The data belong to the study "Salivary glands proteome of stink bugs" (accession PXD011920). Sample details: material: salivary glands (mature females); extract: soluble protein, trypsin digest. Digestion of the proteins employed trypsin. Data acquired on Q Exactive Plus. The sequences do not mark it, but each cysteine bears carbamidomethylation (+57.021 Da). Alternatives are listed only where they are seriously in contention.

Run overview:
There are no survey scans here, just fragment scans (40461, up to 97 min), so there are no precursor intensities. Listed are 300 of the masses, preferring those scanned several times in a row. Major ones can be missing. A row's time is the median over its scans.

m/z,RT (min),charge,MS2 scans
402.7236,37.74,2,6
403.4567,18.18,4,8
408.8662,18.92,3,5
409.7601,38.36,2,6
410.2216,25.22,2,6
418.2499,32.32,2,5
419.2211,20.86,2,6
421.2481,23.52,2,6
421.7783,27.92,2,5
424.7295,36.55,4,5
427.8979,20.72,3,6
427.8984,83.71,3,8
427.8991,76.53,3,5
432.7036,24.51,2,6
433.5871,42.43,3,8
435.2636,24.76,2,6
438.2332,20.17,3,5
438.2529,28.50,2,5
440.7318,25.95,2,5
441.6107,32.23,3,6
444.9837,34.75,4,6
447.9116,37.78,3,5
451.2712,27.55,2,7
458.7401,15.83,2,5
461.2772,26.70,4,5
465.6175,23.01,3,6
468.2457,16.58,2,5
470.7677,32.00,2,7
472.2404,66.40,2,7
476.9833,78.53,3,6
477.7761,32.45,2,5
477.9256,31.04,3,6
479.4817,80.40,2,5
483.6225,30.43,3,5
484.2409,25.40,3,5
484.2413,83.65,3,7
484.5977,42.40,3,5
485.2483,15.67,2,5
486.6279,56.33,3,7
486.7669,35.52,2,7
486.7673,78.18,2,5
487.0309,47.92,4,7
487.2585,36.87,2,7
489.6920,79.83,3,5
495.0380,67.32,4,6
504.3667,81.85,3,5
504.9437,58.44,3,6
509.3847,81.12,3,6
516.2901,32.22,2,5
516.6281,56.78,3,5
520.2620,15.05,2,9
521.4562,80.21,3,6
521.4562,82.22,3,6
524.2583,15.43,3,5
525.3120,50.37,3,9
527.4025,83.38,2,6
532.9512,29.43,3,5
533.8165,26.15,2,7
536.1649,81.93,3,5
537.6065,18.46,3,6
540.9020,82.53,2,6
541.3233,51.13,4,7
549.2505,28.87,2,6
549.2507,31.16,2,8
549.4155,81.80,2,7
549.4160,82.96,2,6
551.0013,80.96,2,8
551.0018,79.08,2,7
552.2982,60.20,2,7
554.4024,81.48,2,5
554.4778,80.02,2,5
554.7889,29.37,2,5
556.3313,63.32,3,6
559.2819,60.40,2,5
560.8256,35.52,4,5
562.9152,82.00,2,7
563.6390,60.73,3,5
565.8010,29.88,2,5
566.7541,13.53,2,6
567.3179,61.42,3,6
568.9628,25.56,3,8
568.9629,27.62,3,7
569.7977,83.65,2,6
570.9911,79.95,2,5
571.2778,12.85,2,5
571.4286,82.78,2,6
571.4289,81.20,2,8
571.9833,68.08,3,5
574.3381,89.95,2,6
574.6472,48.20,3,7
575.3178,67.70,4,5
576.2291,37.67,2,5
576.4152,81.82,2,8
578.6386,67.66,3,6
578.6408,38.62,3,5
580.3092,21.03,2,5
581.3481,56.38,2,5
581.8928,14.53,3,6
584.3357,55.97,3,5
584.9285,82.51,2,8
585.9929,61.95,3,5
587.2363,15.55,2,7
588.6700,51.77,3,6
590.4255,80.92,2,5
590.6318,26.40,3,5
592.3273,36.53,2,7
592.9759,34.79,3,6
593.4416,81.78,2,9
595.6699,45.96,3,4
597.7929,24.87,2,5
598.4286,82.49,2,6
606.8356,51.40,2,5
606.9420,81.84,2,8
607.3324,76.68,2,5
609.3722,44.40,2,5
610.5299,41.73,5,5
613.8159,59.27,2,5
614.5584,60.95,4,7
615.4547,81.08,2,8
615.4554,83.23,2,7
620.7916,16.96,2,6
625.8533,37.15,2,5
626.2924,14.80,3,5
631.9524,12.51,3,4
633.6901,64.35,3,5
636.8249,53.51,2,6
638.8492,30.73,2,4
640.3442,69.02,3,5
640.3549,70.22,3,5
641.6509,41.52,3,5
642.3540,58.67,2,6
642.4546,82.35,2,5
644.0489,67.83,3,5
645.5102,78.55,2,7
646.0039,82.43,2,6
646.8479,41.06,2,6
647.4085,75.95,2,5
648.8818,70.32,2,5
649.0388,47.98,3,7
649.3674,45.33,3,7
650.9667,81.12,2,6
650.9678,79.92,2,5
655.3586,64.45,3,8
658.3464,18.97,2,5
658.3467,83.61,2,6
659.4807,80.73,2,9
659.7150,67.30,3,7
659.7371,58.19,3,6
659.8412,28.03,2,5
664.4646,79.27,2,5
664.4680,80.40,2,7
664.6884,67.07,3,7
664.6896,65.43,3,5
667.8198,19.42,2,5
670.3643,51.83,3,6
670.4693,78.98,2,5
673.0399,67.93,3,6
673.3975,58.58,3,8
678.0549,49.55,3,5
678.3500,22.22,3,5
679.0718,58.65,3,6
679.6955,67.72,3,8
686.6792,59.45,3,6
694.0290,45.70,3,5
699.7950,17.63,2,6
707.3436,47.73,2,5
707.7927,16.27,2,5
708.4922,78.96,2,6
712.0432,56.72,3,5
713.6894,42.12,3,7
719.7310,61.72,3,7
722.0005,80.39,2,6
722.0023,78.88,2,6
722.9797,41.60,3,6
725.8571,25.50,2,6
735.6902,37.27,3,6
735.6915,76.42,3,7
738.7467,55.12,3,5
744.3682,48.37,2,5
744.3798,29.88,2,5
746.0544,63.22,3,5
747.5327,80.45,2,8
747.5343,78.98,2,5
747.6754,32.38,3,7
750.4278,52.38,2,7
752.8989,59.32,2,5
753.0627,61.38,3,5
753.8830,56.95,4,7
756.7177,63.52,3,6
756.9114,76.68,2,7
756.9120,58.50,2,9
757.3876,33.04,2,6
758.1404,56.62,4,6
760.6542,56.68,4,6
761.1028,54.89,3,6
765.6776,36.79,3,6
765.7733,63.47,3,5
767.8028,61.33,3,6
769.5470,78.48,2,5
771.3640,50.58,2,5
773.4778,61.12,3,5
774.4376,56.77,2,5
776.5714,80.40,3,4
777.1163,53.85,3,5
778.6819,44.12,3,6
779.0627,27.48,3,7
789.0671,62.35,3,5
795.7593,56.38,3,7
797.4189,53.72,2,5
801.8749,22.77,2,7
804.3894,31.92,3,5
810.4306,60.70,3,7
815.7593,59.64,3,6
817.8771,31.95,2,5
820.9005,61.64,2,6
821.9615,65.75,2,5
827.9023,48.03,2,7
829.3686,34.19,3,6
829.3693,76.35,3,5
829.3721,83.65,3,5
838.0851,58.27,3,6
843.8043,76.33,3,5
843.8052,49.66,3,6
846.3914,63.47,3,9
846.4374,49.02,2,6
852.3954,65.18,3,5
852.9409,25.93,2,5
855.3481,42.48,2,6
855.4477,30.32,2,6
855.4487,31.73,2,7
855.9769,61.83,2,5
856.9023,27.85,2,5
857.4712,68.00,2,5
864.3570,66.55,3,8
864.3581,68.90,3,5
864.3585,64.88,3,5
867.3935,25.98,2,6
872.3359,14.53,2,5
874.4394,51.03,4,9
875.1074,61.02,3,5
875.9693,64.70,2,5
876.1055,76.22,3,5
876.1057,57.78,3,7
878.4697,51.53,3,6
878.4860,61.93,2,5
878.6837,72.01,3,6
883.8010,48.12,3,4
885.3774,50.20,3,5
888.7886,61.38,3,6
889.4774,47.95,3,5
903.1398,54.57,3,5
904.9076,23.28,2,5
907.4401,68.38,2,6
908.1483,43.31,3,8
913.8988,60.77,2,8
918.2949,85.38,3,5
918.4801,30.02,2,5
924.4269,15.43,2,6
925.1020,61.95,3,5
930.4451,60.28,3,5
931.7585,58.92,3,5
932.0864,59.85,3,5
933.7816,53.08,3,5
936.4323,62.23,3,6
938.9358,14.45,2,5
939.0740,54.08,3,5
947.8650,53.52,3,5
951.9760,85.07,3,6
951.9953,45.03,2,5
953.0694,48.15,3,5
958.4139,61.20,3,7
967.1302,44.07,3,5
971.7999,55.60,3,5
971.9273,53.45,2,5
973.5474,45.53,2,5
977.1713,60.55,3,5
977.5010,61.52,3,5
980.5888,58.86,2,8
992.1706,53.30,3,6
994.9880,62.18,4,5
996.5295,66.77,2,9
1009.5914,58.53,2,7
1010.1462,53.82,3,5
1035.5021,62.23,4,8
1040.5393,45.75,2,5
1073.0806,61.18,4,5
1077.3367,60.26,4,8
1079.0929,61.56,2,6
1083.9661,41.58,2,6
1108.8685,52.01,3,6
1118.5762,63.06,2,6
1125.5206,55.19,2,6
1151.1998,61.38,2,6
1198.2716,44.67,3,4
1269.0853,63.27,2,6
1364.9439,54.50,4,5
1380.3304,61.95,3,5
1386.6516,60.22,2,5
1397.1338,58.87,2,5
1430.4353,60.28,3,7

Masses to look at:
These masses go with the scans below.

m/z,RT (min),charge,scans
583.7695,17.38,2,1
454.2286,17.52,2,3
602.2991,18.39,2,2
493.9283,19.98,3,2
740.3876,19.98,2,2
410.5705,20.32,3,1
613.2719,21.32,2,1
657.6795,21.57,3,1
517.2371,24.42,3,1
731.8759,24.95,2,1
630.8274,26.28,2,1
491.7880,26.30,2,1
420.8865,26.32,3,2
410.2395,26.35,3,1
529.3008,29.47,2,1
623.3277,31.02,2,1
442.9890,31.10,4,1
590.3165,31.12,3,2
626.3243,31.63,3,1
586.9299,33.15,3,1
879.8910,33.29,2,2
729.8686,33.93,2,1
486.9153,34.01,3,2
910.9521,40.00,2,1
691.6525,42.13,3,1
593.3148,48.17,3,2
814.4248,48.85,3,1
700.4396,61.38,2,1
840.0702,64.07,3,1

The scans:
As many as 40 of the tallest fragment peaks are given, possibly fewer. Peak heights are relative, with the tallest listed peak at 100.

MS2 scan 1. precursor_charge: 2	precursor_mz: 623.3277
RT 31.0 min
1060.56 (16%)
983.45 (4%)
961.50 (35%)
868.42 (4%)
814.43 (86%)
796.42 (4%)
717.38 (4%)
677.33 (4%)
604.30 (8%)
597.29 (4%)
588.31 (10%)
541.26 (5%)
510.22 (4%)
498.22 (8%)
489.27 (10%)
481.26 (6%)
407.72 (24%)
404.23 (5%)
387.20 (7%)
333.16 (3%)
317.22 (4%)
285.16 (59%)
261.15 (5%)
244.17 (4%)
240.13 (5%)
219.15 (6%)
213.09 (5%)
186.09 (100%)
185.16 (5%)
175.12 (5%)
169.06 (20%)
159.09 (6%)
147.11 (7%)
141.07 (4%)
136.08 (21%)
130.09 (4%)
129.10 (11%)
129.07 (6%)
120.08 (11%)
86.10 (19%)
Annotation: 147.11 (y1 +K); 317.22 (y3 +VA); 489.27 (y5 +GD); 604.30 (y6 +D); 717.38 (y7 +I); 814.43 (y8 +P); 407.72 (y8^2+); 961.50 (y9 +F); 481.26 (y9^2+); 1060.56 (y10 +V); 186.09 (b2 +GQ); 285.16 (b3 +V); 129.10 (y1-18); 130.09 (y1-17); 796.42 (y8-18); 169.06 (b2-17); 498.22 (PIDGD internal); 597.29 (PIDGDV internal); 86.10 (immonium L/I); 120.08 (immonium F)
Candidate: GQVFPIDGDVAK
Match confidence: very strong, 99%

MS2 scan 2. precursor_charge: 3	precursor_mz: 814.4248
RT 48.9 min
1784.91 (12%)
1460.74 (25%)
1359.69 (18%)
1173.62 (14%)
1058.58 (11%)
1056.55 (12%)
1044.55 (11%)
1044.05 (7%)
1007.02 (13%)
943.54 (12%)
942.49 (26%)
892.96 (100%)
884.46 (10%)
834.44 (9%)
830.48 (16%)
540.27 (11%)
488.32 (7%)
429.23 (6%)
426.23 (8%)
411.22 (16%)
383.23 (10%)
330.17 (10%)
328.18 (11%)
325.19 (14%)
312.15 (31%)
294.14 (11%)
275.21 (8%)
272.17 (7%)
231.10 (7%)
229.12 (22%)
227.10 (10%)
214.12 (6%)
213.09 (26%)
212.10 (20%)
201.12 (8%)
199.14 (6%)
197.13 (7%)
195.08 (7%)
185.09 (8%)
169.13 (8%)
Annotation: 275.21 (y2 +KK); 488.32 (y4 +NV); 830.48 (y8); 1058.58 (y10 +DI); 1173.62 (y11 +D); 1359.69 (y12 +W); 1460.74 (y13 +T); 1784.91 (y16 +PNI); 892.96 (y16^2+); 942.49 (y17^2+ +V); 1007.02 (y18^2+ +E); 1056.55 (y19^2+ +V); 231.10 (b2 +ET); 330.17 (b3 +V); 429.23 (b4 +V); 213.09 (b2-18); 312.15 (b3-18); 411.22 (b4-18); 540.27 (b5-18); 169.13 (VP-28 internal); 197.13 (VP internal); 199.14 (VV internal); 201.12 (TV internal); 212.10 (PN internal); 214.12 (NV internal); 229.12 (VE internal); 325.19 (PNI internal); 328.18 (VVE internal); 426.23 (PNIT internal)
Candidate: ETVVEVPNITWDDIGGLDNVKK
Match confidence: very strong, 99%

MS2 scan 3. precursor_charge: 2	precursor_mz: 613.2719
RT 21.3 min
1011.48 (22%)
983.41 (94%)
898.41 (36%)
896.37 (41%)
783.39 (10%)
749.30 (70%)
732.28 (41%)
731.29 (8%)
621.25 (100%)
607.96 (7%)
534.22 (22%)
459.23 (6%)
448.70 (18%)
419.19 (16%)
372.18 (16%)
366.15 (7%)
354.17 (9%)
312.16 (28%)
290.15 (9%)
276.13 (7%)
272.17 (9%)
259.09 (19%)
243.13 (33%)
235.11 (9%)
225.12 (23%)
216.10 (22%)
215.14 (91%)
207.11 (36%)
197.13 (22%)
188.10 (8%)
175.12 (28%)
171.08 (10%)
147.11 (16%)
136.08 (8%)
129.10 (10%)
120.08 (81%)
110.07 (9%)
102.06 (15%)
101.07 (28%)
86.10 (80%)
Annotation: 175.12 (y1 +R); 290.15 (y2 +D); 419.19 (y3 +E); 534.22 (y4 +D); 621.25 (y5 +S); 749.30 (y6 +Q); 896.37 (y7 +F); 983.41 (y8 +S); 243.13 (b2 +EL); 731.29 (y6-18); 732.28 (y6-17); 366.15 (y6-18^2+); 225.12 (b2-18); 312.16 (b3-18); 459.23 (b4-18); 102.06 (a1); 215.14 (a2); 188.10 (QS-28 internal); 207.11 (SF-28 internal); 216.10 (QS internal); 235.11 (SF internal); 276.13 (FQ internal); 86.10 (immonium L/I); 101.07 (immonium Q); 120.08 (immonium F)
Candidate: ELSFQSDEDR
Match confidence: very strong, 99%

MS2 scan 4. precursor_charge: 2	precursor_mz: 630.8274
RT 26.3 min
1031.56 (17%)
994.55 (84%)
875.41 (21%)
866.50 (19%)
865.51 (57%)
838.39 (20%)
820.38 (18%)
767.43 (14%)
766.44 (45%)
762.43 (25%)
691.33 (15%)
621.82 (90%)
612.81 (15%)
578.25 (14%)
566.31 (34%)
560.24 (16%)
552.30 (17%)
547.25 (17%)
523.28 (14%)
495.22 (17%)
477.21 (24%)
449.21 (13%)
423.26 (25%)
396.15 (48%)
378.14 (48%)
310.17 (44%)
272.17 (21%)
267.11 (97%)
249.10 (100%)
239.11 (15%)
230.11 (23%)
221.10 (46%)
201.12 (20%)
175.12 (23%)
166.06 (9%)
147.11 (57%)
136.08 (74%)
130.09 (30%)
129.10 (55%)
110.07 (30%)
Annotation: 147.11 (y1 +K); 310.17 (y2 +Y); 423.26 (y3 +L); 552.30 (y4 +E); 766.44 (y6 +TI); 865.51 (y7 +V); 994.55 (y8 +E); 566.31 (y9^2+ +H); 267.11 (b2 +EH); 396.15 (b3 +E); 495.22 (b4 +V); 838.39 (b7 +TIE); 129.10 (y1-18); 130.09 (y1-17); 249.10 (b2-18); 378.14 (b3-18); 477.21 (b4-18); 578.25 (b5-18); 691.33 (b6-18); 820.38 (b7-18); 239.11 (a2); 621.82 (parent-18^2+); 201.12 (VT internal); 110.07 (immonium H); 136.08 (immonium Y)
Candidate: EHEVTIELYK
Match confidence: very strong, 99%

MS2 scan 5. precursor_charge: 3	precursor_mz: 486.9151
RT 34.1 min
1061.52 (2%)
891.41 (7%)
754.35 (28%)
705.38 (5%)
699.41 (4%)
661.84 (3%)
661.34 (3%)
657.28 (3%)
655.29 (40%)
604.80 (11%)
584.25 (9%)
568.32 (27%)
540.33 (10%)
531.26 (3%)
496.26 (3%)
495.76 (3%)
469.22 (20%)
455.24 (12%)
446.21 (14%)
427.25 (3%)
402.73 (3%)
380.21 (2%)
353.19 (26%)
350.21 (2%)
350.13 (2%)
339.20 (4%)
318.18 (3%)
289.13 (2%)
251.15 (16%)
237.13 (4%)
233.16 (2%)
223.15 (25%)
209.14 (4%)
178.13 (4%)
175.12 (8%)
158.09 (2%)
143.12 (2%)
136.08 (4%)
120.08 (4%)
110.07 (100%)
Annotation: 175.12 (y1 +R); 469.22 (y3 +YM); 584.25 (y4 +D); 655.29 (y5 +A); 754.35 (y6 +V); 891.41 (y7 +H); 446.21 (y7^2+); 1061.52 (y9 +GI); 531.26 (y9^2+); 604.80 (y10^2+ +F); 661.34 (y11^2+ +I); 251.15 (b2 +HI); 455.24 (b4 +FG); 568.32 (b5 +I); 705.38 (b6 +H); 353.19 (b6^2+); 402.73 (b7^2+ +V); 495.76 (b9^2+ +AD); 158.09 (y1-17); 289.13 (y2-17); 380.21 (b3-18); 223.15 (a2); 427.25 (a4); 540.33 (a5); 209.14 (HV-28 internal); 237.13 (HV internal); 318.18 (IFG internal); 350.13 (ADY internal); 110.07 (immonium H); 120.08 (immonium F); 136.08 (immonium Y); 496.26 (b9^2+ 13C); 661.84 (y11^2+ 13C)
Candidate: HIFGIHVADYMR
Match confidence: very strong, 99%

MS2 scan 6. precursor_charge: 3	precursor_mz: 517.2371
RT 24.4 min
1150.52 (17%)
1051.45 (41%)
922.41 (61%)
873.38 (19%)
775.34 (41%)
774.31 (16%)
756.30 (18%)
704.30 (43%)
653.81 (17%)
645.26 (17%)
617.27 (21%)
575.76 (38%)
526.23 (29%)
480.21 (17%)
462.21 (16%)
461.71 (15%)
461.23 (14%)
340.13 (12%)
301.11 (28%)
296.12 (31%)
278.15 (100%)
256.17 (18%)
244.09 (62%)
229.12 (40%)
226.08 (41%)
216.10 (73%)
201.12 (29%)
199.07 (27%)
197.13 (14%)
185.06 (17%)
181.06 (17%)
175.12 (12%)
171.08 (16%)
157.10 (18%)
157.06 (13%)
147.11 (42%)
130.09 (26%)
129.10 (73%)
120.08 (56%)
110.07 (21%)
Annotation: 147.11 (y1 +K); 278.15 (y2 +M); 480.21 (y4 +SD); 617.27 (y5 +H); 704.30 (y6 +S); 775.34 (y7 +A); 922.41 (y8 +F); 461.71 (y8^2+); 1051.45 (y9 +E); 526.23 (y9^2+); 1150.52 (y10 +V); 575.76 (y10^2+); 653.81 (y12^2+ +GV); 244.09 (b2 +NE); 301.11 (b3 +G); 129.10 (y1-18); 130.09 (y1-17); 226.08 (b2-18); 216.10 (a2); 157.10 (GV internal); 201.12 (VE-28 internal); 229.12 (VE internal); 256.17 (GVV internal); 340.13 (HSD internal); 110.07 (immonium H); 120.08 (immonium F); 462.21 (y8^2+ 13C)
Candidate: NEGVVEFASHSDMK
Match confidence: very strong, 99%

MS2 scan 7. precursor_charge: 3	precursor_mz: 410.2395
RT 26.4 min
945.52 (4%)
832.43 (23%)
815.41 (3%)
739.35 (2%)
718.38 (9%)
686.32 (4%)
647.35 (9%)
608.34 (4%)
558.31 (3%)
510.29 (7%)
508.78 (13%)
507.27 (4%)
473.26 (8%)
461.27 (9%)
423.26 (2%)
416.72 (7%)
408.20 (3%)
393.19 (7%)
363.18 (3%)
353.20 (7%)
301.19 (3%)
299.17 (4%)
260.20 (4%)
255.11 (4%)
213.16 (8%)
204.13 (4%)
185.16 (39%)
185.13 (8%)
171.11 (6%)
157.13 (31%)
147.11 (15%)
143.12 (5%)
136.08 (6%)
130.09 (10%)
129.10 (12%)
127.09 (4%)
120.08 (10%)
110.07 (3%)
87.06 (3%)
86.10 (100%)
Annotation: 147.11 (y1 +K); 260.20 (y2 +L); 423.26 (y3 +Y); 510.29 (y4 +S); 647.35 (y5 +H); 718.38 (y6 +A); 832.43 (y7 +N); 416.72 (y7^2+); 945.52 (y8 +I); 473.26 (y8^2+); 508.78 (y9^2+ +A); 558.31 (y10^2+ +V); 213.16 (b2 +IV); 129.10 (y1-18); 130.09 (y1-17); 815.41 (y7-17); 408.20 (y7-17^2+); 185.16 (a2); 143.12 (VA-28 internal); 157.13 (AI-28 internal); 171.11 (VA internal); 185.13 (AI internal); 299.17 (AIN internal); 86.10 (immonium L/I); 87.06 (immonium N); 110.07 (immonium H); 136.08 (immonium Y)
Candidate: IVAINAHSYLK
Match confidence: very strong, 99%

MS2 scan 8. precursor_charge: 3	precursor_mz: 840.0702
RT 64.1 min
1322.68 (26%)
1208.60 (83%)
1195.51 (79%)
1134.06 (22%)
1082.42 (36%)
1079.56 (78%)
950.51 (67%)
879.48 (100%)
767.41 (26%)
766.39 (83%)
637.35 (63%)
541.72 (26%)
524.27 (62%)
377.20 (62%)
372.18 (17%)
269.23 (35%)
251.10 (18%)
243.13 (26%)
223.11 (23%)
Annotation: nothing assigned
Candidate: no reliable match

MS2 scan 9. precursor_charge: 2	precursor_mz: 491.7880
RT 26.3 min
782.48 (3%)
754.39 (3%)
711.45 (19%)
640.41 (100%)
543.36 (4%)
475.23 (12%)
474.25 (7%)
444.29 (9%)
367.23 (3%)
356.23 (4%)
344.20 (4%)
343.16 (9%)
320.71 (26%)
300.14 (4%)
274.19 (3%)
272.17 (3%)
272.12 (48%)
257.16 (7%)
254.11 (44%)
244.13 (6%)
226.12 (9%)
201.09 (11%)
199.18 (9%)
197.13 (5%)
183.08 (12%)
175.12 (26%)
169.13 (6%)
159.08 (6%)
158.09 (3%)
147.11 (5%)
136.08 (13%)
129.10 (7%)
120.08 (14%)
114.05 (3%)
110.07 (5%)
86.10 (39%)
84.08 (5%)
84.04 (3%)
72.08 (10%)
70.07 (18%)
Annotation: 175.12 (y1 +R); 274.19 (y2 +V); 444.29 (y4 +VA); 543.36 (y5 +V); 640.41 (y6 +P); 320.71 (y6^2+); 711.45 (y7 +A); 356.23 (y7^2+); 782.48 (y8 +A); 114.05 (b1 +(ac)-A); 201.09 (b2 +S); 272.12 (b3 +A); 343.16 (b4 +A); 158.09 (y1-17); 257.16 (y2-17); 183.08 (b2-18); 254.11 (b3-18); 244.13 (a3); 159.08 (SA internal); 169.13 (PV-28 internal); 197.13 (PV internal); 367.23 (APVV internal); 70.07 (immonium P); 72.08 (immonium V)
Candidate: (ac)-ASAAPVVAVR
Match confidence: very strong, 99%

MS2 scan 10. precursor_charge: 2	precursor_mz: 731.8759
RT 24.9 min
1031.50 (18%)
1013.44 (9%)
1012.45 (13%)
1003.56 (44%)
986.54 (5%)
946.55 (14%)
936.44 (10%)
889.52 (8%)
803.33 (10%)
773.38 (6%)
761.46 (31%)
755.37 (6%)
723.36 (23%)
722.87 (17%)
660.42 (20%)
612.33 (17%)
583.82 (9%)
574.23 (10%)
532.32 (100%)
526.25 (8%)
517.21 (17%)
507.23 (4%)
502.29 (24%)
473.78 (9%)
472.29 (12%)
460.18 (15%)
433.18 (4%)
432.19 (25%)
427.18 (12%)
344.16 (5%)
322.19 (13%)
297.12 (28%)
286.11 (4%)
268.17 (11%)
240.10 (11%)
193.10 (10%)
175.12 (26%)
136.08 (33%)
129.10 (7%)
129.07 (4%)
Annotation: 175.12 (y1 +R); 322.19 (y2 +F); 532.32 (y4 +PI); 660.42 (y5 +K); 761.46 (y6 +T); 889.52 (y7 +Q); 946.55 (y8 +G); 473.78 (y8^2+); 1003.56 (y9 +G); 502.29 (y9^2+); 583.82 (y10^2+ +Y); 612.33 (y11^2+ +G); 240.10 (b2 +(pyro)-QQ); 297.12 (b3 +G); 460.18 (b4 +Y); 517.21 (b5 +G); 574.23 (b6 +G); 803.33 (b8 +QT); 986.54 (y9-17); 432.19 (a4); 722.87 (parent-18^2+); 723.36 (parent-17^2+); 344.16 (GGQT internal); 136.08 (immonium Y)
Candidate: (pyro)-QQGYGGQTKPIFR
Match confidence: very strong, 99%

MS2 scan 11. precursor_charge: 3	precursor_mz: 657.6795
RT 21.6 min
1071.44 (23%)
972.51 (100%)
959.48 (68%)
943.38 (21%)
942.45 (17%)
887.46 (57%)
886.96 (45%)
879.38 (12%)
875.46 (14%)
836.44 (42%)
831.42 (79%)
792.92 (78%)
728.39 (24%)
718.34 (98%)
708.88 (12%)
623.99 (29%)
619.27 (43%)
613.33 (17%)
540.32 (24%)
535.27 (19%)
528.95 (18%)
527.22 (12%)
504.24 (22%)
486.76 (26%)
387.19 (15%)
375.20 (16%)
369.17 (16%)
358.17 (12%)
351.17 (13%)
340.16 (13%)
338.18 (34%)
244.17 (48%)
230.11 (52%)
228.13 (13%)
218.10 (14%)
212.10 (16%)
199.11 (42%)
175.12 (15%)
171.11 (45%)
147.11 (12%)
Annotation: 147.11 (y1 +K); 244.17 (y2 +P); 540.32 (y5 +PQA); 728.39 (y7 +ST); 875.46 (y8 +F); 972.51 (y9 +P); 486.76 (y9^2+); 708.88 (y13^2+); 792.92 (y15^2+ +PA); 836.44 (y16^2+ +S); 886.96 (y17^2+ +T); 623.99 (y18^3+ +P); 199.11 (b2 +TP); 387.19 (b4 +TS); 369.17 (b4-18); 171.11 (a2); 613.33 (PANTTK internal); 887.46 (y17^2+ 13C)
Candidate: TPTSPANTTKPFSTPQAPK
Match confidence: very strong, 99%

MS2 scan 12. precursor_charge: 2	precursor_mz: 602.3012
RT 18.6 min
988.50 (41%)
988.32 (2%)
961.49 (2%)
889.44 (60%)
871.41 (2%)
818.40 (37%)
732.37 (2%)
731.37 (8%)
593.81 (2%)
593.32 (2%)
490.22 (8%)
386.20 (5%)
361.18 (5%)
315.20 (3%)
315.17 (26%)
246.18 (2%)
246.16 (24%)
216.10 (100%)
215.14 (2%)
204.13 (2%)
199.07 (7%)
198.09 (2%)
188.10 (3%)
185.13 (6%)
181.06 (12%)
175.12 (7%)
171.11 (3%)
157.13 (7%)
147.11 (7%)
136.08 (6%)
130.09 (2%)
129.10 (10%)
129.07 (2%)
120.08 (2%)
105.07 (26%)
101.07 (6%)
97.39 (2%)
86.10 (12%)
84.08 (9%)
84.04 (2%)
Annotation: 175.12 (y1 +R); 246.16 (y2 +A); 361.18 (y3 +D); 490.22 (y4 +E); 731.37 (y6 +QL); 818.40 (y7 +S); 889.44 (y8 +A); 988.50 (y9 +V); 216.10 (b2 +SQ); 315.17 (b3 +V); 386.20 (b4 +A); 198.09 (b2-18); 199.07 (b2-17); 188.10 (a2); 171.11 (VA internal); 84.04 (immonium E-18); 86.10 (immonium L/I); 101.07 (immonium Q)
Candidate: SQVASQLEDAR
Match confidence: very strong, 99%

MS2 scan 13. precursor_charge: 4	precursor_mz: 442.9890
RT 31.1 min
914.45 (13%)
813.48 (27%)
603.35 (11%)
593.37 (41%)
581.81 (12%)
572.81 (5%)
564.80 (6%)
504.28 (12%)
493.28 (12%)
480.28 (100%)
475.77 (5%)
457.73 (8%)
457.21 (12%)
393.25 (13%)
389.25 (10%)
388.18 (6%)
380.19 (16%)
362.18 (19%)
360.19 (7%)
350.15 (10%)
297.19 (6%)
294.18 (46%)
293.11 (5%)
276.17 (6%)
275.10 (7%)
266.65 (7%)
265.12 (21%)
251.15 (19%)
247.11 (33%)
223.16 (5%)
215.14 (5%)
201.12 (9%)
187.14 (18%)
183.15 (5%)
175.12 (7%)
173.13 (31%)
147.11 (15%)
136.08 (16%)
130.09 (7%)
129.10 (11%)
Annotation: 175.12 (y1 +R); 389.25 (y3 +TL); 504.28 (y4 +D); 603.35 (y5 +V); 813.48 (y7 +PI); 475.77 (y8^2+ +H); 581.81 (y10^2+ +PD); 251.15 (b2 +HL); 380.19 (b3 +E); 493.28 (b4 +I); 572.81 (y10-18^2+); 362.18 (b3-18); 223.16 (a2); 350.15 (PDH internal)
Candidate: HLEINPDHPIVDTLR
Match confidence: very strong, 99%

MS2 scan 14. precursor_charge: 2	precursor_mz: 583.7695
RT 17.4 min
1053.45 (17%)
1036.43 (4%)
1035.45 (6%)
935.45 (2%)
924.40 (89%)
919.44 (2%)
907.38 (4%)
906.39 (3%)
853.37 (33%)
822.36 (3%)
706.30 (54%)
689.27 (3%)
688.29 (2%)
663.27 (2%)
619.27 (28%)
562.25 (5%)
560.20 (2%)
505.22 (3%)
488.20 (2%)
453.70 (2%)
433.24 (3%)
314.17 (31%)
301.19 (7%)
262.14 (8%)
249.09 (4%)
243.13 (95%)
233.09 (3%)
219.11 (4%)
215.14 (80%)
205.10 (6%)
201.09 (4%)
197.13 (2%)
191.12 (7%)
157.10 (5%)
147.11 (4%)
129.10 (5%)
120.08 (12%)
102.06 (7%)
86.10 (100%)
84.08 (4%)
Annotation: 147.11 (y1 +K); 262.14 (y2 +D); 505.22 (y4 +NE); 562.25 (y5 +G); 619.27 (y6 +G); 706.30 (y7 +S); 853.37 (y8 +F); 924.40 (y9 +A); 1053.45 (y10 +E); 243.13 (b2 +IE); 314.17 (b3 +A); 129.10 (y1-18); 488.20 (y4-17); 688.29 (y7-18); 689.27 (y7-17); 906.39 (y9-18); 907.38 (y9-17); 453.70 (y9-18^2+); 1035.45 (y10-18); 215.14 (a2); 191.12 (AF-28 internal); 201.09 (EA internal); 219.11 (AF internal); 84.08 (immonium K-17); 86.10 (immonium L/I); 102.06 (immonium E); 120.08 (immonium F)
Candidate: IEAFSGGNEDK
Match confidence: very strong, 99%

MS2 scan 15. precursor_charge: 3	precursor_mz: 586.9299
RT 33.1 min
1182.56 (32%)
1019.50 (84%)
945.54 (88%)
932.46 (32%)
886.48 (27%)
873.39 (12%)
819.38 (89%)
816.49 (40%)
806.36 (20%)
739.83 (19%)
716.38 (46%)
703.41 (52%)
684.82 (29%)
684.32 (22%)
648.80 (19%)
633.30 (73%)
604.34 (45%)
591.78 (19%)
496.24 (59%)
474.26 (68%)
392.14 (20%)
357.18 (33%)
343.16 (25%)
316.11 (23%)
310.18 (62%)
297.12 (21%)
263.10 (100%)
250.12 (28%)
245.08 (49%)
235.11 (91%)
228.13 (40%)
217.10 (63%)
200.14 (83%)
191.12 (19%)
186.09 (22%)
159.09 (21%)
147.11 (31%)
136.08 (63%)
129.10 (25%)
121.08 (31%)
Annotation: 147.11 (y1 +K); 310.18 (y2 +Y); 496.24 (y4 +GE); 633.30 (y5 +H); 819.38 (y6 +W); 932.46 (y7 +I); 1019.50 (y8 +S); 1182.56 (y9 +Y); 591.78 (y9^2+); 648.80 (y10^2+ +N); 684.32 (y11^2+ +A); 806.36 (y13^2+ +DE); 263.10 (b2 +FD); 392.14 (b3 +E); 129.10 (y1-18); 739.83 (y12-18^2+); 235.11 (a2); 186.09 (AN internal); 245.08 (DE internal); 316.11 (DEA internal); 136.08 (immonium Y); 159.09 (immonium W); 684.82 (y11^2+ 13C)
Candidate: FDEANYSIWHGEYK
Match confidence: very strong, 99%

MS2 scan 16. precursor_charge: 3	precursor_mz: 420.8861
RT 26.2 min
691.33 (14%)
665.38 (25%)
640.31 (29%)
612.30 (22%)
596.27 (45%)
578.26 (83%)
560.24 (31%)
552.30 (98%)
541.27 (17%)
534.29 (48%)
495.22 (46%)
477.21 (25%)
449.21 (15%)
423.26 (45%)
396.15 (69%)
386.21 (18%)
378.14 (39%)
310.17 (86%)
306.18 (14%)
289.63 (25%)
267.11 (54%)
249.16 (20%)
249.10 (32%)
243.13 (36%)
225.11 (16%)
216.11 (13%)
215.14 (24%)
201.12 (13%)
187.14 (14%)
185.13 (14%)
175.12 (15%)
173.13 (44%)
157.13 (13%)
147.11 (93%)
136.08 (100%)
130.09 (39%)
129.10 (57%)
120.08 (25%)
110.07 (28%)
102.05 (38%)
Same neutral mass as scan 4, in a different charge state and at about the same time. The peaks in common include that scan's b2, b3, b4, y1, y2, y3 and y4.
Annotation: 147.11 (y1 +K); 310.17 (y2 +Y); 423.26 (y3 +L); 552.30 (y4 +E); 665.38 (y5 +I); 267.11 (b2 +EH); 396.15 (b3 +E); 495.22 (b4 +V); 596.27 (b5 +T); 129.10 (y1-18); 130.09 (y1-17); 534.29 (y4-18); 249.10 (b2-18); 378.14 (b3-18); 477.21 (b4-18); 578.26 (b5-18); 289.63 (b5-18^2+); 691.33 (b6-18); 102.05 (a1); 173.13 (VT-28 internal); 187.14 (TI-28 internal); 201.12 (VT internal); 215.14 (TI internal); 243.13 (IE internal); 110.07 (immonium H); 136.08 (immonium Y)
Candidate: EHEVTIELYK
Match confidence: very strong, 99%

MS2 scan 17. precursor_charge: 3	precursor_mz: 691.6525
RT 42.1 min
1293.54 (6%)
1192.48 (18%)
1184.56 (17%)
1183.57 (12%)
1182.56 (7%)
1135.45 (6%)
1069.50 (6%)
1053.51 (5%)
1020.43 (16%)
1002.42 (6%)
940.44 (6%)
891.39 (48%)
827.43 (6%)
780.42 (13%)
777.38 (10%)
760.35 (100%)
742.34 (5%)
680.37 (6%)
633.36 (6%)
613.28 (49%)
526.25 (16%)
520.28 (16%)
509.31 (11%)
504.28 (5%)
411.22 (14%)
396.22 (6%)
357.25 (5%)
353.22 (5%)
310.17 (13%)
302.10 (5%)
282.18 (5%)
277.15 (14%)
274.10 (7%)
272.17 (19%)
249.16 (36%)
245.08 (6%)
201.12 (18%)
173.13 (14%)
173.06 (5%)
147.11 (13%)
Annotation: 147.11 (y1 +K); 310.17 (y2 +Y); 411.22 (y3 +T); 526.25 (y4 +D); 613.28 (y5 +S); 760.35 (y6 +F); 891.39 (y7 +M); 1020.43 (y8 +E); 1135.45 (y9 +D); 1192.48 (y10 +G); 1293.54 (y11 +T); 277.15 (b2 +IY); 520.28 (b4 +KD); 633.36 (b5 +I); 780.42 (b6 +F); 1053.51 (b9 +TGD); 1182.56 (b10 +E); 742.34 (y6-18); 1002.42 (y8-18); 249.16 (a2); 173.06 (GD internal); 245.08 (DE internal); 274.10 (TGD internal); 302.10 (GDE internal); 504.28 (KDIF internal)
Candidate: IYKDIFTGDEMFSDTYK
Match confidence: very strong, 99%

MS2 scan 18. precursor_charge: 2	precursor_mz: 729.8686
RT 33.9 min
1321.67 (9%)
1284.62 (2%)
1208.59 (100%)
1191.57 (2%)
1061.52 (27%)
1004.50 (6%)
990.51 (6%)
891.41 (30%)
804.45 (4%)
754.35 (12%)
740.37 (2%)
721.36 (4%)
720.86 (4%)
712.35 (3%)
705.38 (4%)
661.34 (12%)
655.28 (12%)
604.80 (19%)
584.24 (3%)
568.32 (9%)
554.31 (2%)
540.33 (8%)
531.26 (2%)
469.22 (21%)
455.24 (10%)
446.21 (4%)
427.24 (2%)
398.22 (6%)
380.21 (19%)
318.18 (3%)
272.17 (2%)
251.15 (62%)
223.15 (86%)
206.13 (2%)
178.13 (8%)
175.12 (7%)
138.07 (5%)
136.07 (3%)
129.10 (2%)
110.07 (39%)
Same neutral mass as scan 5, at another charge and at about the same time. Shared peaks include that scan's y5, y6, y7, y7^2+, y9, y9^2+, y10^2+ and y11^2+.
Annotation: 175.12 (y1 +R); 469.22 (y3 +YM); 584.24 (y4 +D); 655.28 (y5 +A); 754.35 (y6 +V); 891.41 (y7 +H); 446.21 (y7^2+); 1004.50 (y8 +I); 1061.52 (y9 +G); 531.26 (y9^2+); 1208.59 (y10 +F); 604.80 (y10^2+); 1321.67 (y11 +I); 661.34 (y11^2+); 251.15 (b2 +HI); 398.22 (b3 +F); 455.24 (b4 +G); 568.32 (b5 +I); 705.38 (b6 +H); 804.45 (b7 +V); 990.51 (b9 +AD); 1284.62 (b11 +YM); 1191.57 (y10-17); 380.21 (b3-18); 223.15 (a2); 427.24 (a4); 540.33 (a5); 720.86 (parent-18^2+); 721.36 (parent-17^2+); 318.18 (IFG internal); 110.07 (immonium H); 136.07 (immonium Y)
Candidate: HIFGIHVADYMR
Match confidence: very strong, 99%

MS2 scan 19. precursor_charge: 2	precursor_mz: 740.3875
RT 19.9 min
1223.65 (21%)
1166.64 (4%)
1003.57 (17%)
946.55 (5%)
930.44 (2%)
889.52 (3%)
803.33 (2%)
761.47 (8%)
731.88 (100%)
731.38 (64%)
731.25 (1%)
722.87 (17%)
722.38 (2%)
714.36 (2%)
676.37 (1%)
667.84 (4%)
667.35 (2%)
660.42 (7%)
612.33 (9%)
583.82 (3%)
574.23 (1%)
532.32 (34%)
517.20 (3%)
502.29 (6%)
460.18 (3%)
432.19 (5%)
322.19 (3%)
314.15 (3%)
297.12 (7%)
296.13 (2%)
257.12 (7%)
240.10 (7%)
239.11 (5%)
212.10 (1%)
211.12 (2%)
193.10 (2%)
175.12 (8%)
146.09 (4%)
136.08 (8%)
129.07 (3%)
Against scan 10, this peptide measures about 17.02 Da heavier. Recurring here: scan 10's y5, y6, y7, y8, y9, y9^2+, y10^2+ and y11^2+. Moved by the same mass: that scan's b2 to 257.12, b3 to 314.15.
Annotation: 175.12 (y1 +R); 322.19 (y2 +F); 532.32 (y4 +PI); 660.42 (y5 +K); 761.47 (y6 +T); 889.52 (y7 +Q); 946.55 (y8 +G); 1003.57 (y9 +G); 502.29 (y9^2+); 1166.64 (y10 +Y); 583.82 (y10^2+); 1223.65 (y11 +G); 612.33 (y11^2+); 257.12 (b2 +QQ); 314.15 (b3 +G); 667.35 (y12-18^2+); 667.84 (y12-17^2+); 239.11 (b2-18); 240.10 (b2-17); 296.13 (b3-18); 297.12 (b3-17); 460.18 (b4-17); 517.20 (b5-17); 574.23 (b6-17); 803.33 (b8-17); 930.44 (b9-18); 731.38 (parent-18^2+); 731.88 (parent-17^2+); 136.08 (immonium Y)
Candidate: QQGYGGQTKPIFR
Match confidence: very strong, 99%

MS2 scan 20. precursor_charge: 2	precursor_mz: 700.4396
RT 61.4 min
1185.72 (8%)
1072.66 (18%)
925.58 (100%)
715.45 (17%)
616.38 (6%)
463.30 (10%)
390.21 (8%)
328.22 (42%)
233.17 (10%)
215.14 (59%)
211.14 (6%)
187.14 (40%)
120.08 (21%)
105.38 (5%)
Annotation: 390.21 (y3 +SQR); 616.38 (y5 +II); 715.45 (y6 +V); 925.58 (y8 +PL); 463.30 (y8^2+); 1072.66 (y9 +F); 215.14 (b2 +TL); 328.22 (b3 +L); 187.14 (a2); 211.14 (PL internal); 120.08 (immonium F)
Candidate: TLLFPLVIISQR
Match confidence: very strong, 99%

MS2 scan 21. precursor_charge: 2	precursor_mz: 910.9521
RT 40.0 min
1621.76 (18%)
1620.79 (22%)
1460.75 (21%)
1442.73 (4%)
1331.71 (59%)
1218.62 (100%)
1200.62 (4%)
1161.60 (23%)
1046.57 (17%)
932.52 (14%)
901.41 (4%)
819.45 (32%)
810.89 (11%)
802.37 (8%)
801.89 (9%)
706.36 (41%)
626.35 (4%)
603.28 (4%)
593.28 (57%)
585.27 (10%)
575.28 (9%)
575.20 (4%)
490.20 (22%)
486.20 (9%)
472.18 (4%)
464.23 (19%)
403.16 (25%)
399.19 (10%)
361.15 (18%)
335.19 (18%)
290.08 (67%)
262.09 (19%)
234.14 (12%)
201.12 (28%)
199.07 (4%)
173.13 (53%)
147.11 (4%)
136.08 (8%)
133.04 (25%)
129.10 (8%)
Annotation: 147.11 (y1 +K); 234.14 (y2 +S); 335.19 (y3 +T); 464.23 (y4 +E); 593.28 (y5 +E); 706.36 (y6 +I); 819.45 (y7 +I); 932.52 (y8 +L); 1046.57 (y9 +N); 1161.60 (y10 +D); 1218.62 (y11 +G); 1331.71 (y12 +L); 1460.75 (y13 +E); 1620.79 (y14 +C); 810.89 (y14^2+); 201.12 (b2 +TV); 361.15 (b3 +C); 490.20 (b4 +E); 603.28 (b5 +L); 129.10 (y1-18); 1200.62 (y11-18); 1442.73 (y13-18); 801.89 (y14-18^2+); 802.37 (y14-17^2+); 472.18 (b4-18); 585.27 (b5-18); 173.13 (a2); 262.09 (CE-28 internal); 290.08 (CE internal); 403.16 (CEL internal); 133.04 (immonium C(cam))
Candidate: TVCELGDNLIIEETSK
Match confidence: very strong, 99%

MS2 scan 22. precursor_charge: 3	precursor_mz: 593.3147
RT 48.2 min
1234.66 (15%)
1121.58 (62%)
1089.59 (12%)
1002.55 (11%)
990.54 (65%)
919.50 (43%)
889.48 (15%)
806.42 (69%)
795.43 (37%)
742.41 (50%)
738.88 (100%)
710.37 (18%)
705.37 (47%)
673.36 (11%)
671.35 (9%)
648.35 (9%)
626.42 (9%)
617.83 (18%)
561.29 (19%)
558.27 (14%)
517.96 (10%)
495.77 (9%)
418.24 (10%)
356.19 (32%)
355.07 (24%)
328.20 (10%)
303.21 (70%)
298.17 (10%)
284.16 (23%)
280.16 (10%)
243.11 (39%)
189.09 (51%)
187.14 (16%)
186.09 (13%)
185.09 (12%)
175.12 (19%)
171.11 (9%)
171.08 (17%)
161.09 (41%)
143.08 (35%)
Annotation: 175.12 (y1 +R); 303.21 (y2 +K); 418.24 (y3 +D); 648.35 (y5 +MV); 705.37 (y6 +G); 806.42 (y7 +T); 919.50 (y8 +L); 990.54 (y9 +A); 495.77 (y9^2+); 1121.58 (y10 +M); 561.29 (y10^2+); 1234.66 (y11 +I); 617.83 (y11^2+); 710.37 (y13^2+ +GQ); 738.88 (y14^2+ +G); 795.43 (y15^2+ +I); 189.09 (b2 +ST); 673.36 (y12-17^2+); 171.08 (b2-18); 284.16 (b3-18); 161.09 (a2); 171.11 (IG internal); 186.09 (GQ internal); 243.11 (GGQ internal); 356.19 (IGGQ internal)
Candidate: STIGGQIMALTGMVDKR
Match confidence: very strong, 99%

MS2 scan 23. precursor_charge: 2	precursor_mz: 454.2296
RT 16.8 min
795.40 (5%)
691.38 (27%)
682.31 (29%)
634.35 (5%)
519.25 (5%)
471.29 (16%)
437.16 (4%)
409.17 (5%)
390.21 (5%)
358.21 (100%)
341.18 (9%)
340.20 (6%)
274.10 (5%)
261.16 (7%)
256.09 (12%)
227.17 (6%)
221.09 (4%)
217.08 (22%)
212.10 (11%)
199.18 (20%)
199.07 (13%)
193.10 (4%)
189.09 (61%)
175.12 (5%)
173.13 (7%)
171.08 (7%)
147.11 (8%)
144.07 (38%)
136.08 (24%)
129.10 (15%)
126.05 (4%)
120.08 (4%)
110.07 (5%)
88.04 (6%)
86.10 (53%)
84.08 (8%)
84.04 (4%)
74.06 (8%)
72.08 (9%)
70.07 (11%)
Annotation: 147.11 (y1 +K); 261.16 (y2 +N); 358.21 (y3 +P); 471.29 (y4 +I); 634.35 (y5 +Y); 691.38 (y6 +G); 217.08 (b2 +DT); 274.10 (b3 +G); 437.16 (b4 +Y); 129.10 (y1-18); 340.20 (y3-18); 341.18 (y3-17); 199.07 (b2-18); 256.09 (b3-18); 88.04 (a1); 189.09 (a2); 409.17 (a4); 193.10 (GY-28 internal); 212.10 (PN internal); 221.09 (GY internal); 70.07 (immonium P); 74.06 (immonium T); 84.08 (immonium K-17); 86.10 (immonium L/I); 136.08 (immonium Y)
Candidate: DTGYIPNK
Match confidence: very strong, 99%

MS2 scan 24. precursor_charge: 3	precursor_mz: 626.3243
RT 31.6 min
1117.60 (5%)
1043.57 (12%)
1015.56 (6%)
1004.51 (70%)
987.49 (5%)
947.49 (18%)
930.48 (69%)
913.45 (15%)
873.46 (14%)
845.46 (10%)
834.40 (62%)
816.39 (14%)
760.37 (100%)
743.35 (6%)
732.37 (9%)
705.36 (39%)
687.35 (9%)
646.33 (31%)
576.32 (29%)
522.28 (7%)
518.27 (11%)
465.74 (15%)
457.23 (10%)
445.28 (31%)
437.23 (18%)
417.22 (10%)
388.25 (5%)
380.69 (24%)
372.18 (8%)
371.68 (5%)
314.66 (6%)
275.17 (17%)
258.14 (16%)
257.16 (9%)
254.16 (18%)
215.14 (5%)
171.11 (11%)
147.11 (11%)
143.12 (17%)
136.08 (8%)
Annotation: nothing assigned
Candidate: not identified

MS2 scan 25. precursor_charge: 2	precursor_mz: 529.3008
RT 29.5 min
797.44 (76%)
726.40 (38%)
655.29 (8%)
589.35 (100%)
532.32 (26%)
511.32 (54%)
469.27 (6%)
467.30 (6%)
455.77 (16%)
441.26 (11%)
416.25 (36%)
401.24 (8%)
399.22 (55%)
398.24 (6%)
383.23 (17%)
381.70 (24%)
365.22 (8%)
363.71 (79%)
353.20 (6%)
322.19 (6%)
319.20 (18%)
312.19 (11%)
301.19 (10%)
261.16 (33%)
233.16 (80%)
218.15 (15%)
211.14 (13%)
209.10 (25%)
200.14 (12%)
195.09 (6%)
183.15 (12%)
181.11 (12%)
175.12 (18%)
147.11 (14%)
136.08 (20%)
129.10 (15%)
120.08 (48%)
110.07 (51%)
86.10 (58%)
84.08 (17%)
Annotation: 175.12 (y1 +R); 322.19 (y2 +F); 532.32 (y4 +PL); 589.35 (y5 +G); 726.40 (y6 +H); 363.71 (y6^2+); 797.44 (y7 +A); 399.22 (y7^2+); 455.77 (y8^2+ +I); 261.16 (b2 +FI); 233.16 (a2); 181.11 (AH-28 internal); 183.15 (PL-28 internal); 195.09 (HG internal); 209.10 (AH internal); 211.14 (PL internal); 86.10 (immonium L/I); 110.07 (immonium H); 120.08 (immonium F)
Candidate: FIAHGPLFR
Match confidence: very strong, 99%

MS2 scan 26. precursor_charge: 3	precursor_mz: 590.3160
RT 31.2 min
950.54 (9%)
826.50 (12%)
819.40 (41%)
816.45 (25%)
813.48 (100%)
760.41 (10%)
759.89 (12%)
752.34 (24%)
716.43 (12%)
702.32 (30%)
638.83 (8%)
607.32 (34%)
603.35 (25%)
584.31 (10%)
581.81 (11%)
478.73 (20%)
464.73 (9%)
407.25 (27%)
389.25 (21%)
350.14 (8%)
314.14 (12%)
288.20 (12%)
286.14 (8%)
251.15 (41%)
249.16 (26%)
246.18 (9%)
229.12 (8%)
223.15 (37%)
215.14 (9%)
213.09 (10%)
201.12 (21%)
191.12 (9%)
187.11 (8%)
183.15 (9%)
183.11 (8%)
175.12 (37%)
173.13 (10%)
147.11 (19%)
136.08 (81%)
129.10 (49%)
Same neutral mass as scan 13, in a different charge state and at about the same time. The peaks in common include that scan's b2, y1, y3, y5, y7 and y10^2+.
Annotation: 175.12 (y1 +R); 288.20 (y2 +L); 389.25 (y3 +T); 603.35 (y5 +VD); 716.43 (y6 +I); 813.48 (y7 +P); 407.25 (y7^2+); 950.54 (y8 +H); 581.81 (y10^2+ +PD); 638.83 (y11^2+ +N); 759.89 (y13^2+ +EI); 816.45 (y14^2+ +L); 251.15 (b2 +HL); 607.32 (b5 +EIN); 819.40 (b7 +PD); 478.73 (b8^2+ +H); 223.15 (a2); 584.31 (parent-18^3+); 213.09 (PD internal); 215.14 (TL internal); 350.14 (PDH internal)
Candidate: HLEINPDHPIVDTLR
Match confidence: very strong, 99%

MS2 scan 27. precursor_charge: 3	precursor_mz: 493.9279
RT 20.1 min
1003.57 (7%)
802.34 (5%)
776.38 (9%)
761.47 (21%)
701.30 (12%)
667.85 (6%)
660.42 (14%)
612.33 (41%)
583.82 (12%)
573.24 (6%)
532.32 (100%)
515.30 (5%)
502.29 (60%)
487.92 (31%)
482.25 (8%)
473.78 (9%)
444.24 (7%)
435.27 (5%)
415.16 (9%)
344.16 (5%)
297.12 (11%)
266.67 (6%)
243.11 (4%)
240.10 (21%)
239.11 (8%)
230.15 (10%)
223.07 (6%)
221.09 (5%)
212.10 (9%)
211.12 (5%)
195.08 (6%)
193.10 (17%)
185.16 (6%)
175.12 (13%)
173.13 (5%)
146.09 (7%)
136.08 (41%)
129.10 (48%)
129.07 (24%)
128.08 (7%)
The same neutral mass as scan 19, in a different charge state and at about the same time. Shared peaks include that scan's y1, y4, y5, y6, y9, y9^2+, y10^2+ and y11^2+.
Annotation: 175.12 (y1 +R); 435.27 (y3 +IF); 532.32 (y4 +P); 266.67 (y4^2+); 660.42 (y5 +K); 761.47 (y6 +T); 473.78 (y8^2+ +GQ); 1003.57 (y9 +G); 502.29 (y9^2+); 583.82 (y10^2+ +Y); 612.33 (y11^2+ +G); 515.30 (y4-17); 667.85 (y12-17^2+); 239.11 (b2-18); 240.10 (b2-17); 297.12 (b3-17); 573.24 (b6-18); 701.30 (b7-18); 802.34 (b8-18); 487.92 (parent-18^3+); 193.10 (GY-28 internal); 221.09 (GY internal); 230.15 (TK internal); 243.11 (GGQ internal); 344.16 (GGQT internal); 136.08 (immonium Y)
Candidate: QQGYGGQTKPIFR
Match confidence: very strong, 99%

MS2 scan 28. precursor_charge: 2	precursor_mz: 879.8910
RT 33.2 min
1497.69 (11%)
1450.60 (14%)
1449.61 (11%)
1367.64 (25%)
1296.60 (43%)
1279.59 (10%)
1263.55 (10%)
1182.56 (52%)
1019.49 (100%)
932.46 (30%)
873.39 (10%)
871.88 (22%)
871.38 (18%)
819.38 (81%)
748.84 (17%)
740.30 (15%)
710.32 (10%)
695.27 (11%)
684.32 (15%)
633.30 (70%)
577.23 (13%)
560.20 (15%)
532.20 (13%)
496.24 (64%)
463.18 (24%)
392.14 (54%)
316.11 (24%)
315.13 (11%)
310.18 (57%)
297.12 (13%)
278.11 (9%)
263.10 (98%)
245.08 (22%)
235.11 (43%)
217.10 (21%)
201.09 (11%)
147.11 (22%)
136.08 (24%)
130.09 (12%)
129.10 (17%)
The same neutral mass as scan 15, in a different charge state and at about the same time. Shared peaks include scan 15's y2, y4, y5, y6, y7, y8, y9 and y11^2+.
Annotation: 147.11 (y1 +K); 310.18 (y2 +Y); 496.24 (y4 +GE); 633.30 (y5 +H); 819.38 (y6 +W); 932.46 (y7 +I); 1019.49 (y8 +S); 1182.56 (y9 +Y); 1296.60 (y10 +N); 1367.64 (y11 +A); 684.32 (y11^2+); 748.84 (y12^2+ +E); 263.10 (b2 +FD); 392.14 (b3 +E); 463.18 (b4 +A); 577.23 (b5 +N); 1263.55 (b10); 1449.61 (b12 +GE); 129.10 (y1-18); 130.09 (y1-17); 560.20 (b5-17); 235.11 (a2); 871.38 (parent-17^2+); 201.09 (EA internal); 245.08 (DE internal); 278.11 (NY internal); 297.12 (EAN-18 internal); 315.13 (EAN internal); 316.11 (DEA internal); 136.08 (immonium Y); 871.88 (parent-17^2+ 13C)
Candidate: FDEANYSIWHGEYK
Match confidence: very strong, 99%

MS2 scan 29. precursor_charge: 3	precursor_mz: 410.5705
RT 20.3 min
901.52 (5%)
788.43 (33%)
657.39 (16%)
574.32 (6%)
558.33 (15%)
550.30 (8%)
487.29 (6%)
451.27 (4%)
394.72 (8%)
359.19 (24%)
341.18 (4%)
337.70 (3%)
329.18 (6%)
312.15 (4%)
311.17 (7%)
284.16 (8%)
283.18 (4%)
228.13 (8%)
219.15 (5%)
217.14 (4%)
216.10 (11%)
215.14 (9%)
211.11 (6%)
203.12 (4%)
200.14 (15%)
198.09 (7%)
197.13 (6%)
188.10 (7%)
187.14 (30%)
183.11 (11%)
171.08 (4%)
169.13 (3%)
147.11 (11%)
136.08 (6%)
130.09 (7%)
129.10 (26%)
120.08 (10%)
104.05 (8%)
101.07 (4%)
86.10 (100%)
Annotation: 147.11 (y1 +K); 359.19 (y3 +PD); 487.29 (y4 +K); 558.33 (y5 +A); 657.39 (y6 +V); 788.43 (y7 +M); 394.72 (y7^2+); 901.52 (y8 +I); 451.27 (y8^2+); 228.13 (b2 +LN); 329.18 (b3 +T); 129.10 (y1-18); 130.09 (y1-17); 341.18 (y3-18); 550.30 (y10-17^2+); 211.11 (b2-17); 311.17 (b3-18); 200.14 (a2); 187.14 (TI-28 internal); 188.10 (NT-28 internal); 197.13 (TI-18 internal); 198.09 (NT-18 internal); 215.14 (TI internal); 216.10 (NT internal); 86.10 (immonium L/I); 104.05 (immonium M)
Candidate: LNTIMVAKPDK
Match confidence: very strong, 99%

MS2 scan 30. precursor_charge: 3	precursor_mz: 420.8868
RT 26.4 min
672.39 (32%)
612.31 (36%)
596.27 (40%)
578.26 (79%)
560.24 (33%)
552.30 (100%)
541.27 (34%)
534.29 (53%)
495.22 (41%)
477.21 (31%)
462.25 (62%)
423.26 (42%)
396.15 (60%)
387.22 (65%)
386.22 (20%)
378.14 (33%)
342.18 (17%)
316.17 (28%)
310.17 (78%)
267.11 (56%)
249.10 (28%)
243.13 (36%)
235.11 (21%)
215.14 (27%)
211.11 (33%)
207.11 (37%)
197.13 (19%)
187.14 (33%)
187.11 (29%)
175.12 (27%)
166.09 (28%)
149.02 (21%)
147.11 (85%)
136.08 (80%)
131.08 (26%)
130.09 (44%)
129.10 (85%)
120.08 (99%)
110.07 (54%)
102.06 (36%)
Same neutral mass as scan 4, at another charge and at about the same time. The peaks in common include scan 4's b2, b3, b4, y1, y2, y3 and y4.
Annotation: 147.11 (y1 +K); 310.17 (y2 +Y); 423.26 (y3 +L); 552.30 (y4 +E); 267.11 (b2 +EH); 396.15 (b3 +E); 495.22 (b4 +V); 596.27 (b5 +T); 129.10 (y1-18); 130.09 (y1-17); 534.29 (y4-18); 249.10 (b2-18); 378.14 (b3-18); 477.21 (b4-18); 578.26 (b5-18); 102.06 (a1); 187.14 (TI-28 internal); 197.13 (TI-18 internal); 215.14 (TI internal); 243.13 (IE internal); 110.07 (immonium H); 136.08 (immonium Y)
Candidate: EHEVTIELYK
Match confidence: very strong, 99%

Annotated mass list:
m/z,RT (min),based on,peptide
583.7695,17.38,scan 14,IEAFSGGNEDK
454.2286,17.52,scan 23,DTGYIPNK
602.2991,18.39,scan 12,SQVASQLEDAR
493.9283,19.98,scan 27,QQGYGGQTKPIFR
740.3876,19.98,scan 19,QQGYGGQTKPIFR
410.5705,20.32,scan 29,LNTIMVAKPDK
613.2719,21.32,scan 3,ELSFQSDEDR
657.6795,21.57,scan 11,TPTSPANTTKPFSTPQAPK
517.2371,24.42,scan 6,NEGVVEFASHSDMK
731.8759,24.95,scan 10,(pyro)-QQGYGGQTKPIFR
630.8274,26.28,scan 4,EHEVTIELYK
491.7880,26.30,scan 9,(ac)-ASAAPVVAVR
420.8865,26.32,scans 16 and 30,EHEVTIELYK
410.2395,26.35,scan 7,IVAINAHSYLK
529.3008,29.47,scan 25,FIAHGPLFR
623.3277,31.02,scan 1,GQVFPIDGDVAK
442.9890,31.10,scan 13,HLEINPDHPIVDTLR
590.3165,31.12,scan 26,HLEINPDHPIVDTLR
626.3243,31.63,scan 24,unlabelled
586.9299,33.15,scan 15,FDEANYSIWHGEYK
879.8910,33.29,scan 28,FDEANYSIWHGEYK
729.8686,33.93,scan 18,HIFGIHVADYMR
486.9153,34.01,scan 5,HIFGIHVADYMR
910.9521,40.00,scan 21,TVCELGDNLIIEETSK
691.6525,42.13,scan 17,IYKDIFTGDEMFSDTYK
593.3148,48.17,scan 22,STIGGQIMALTGMVDKR
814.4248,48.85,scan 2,ETVVEVPNITWDDIGGLDNVKK
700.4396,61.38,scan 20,TLLFPLVIISQR
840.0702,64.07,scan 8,unlabelled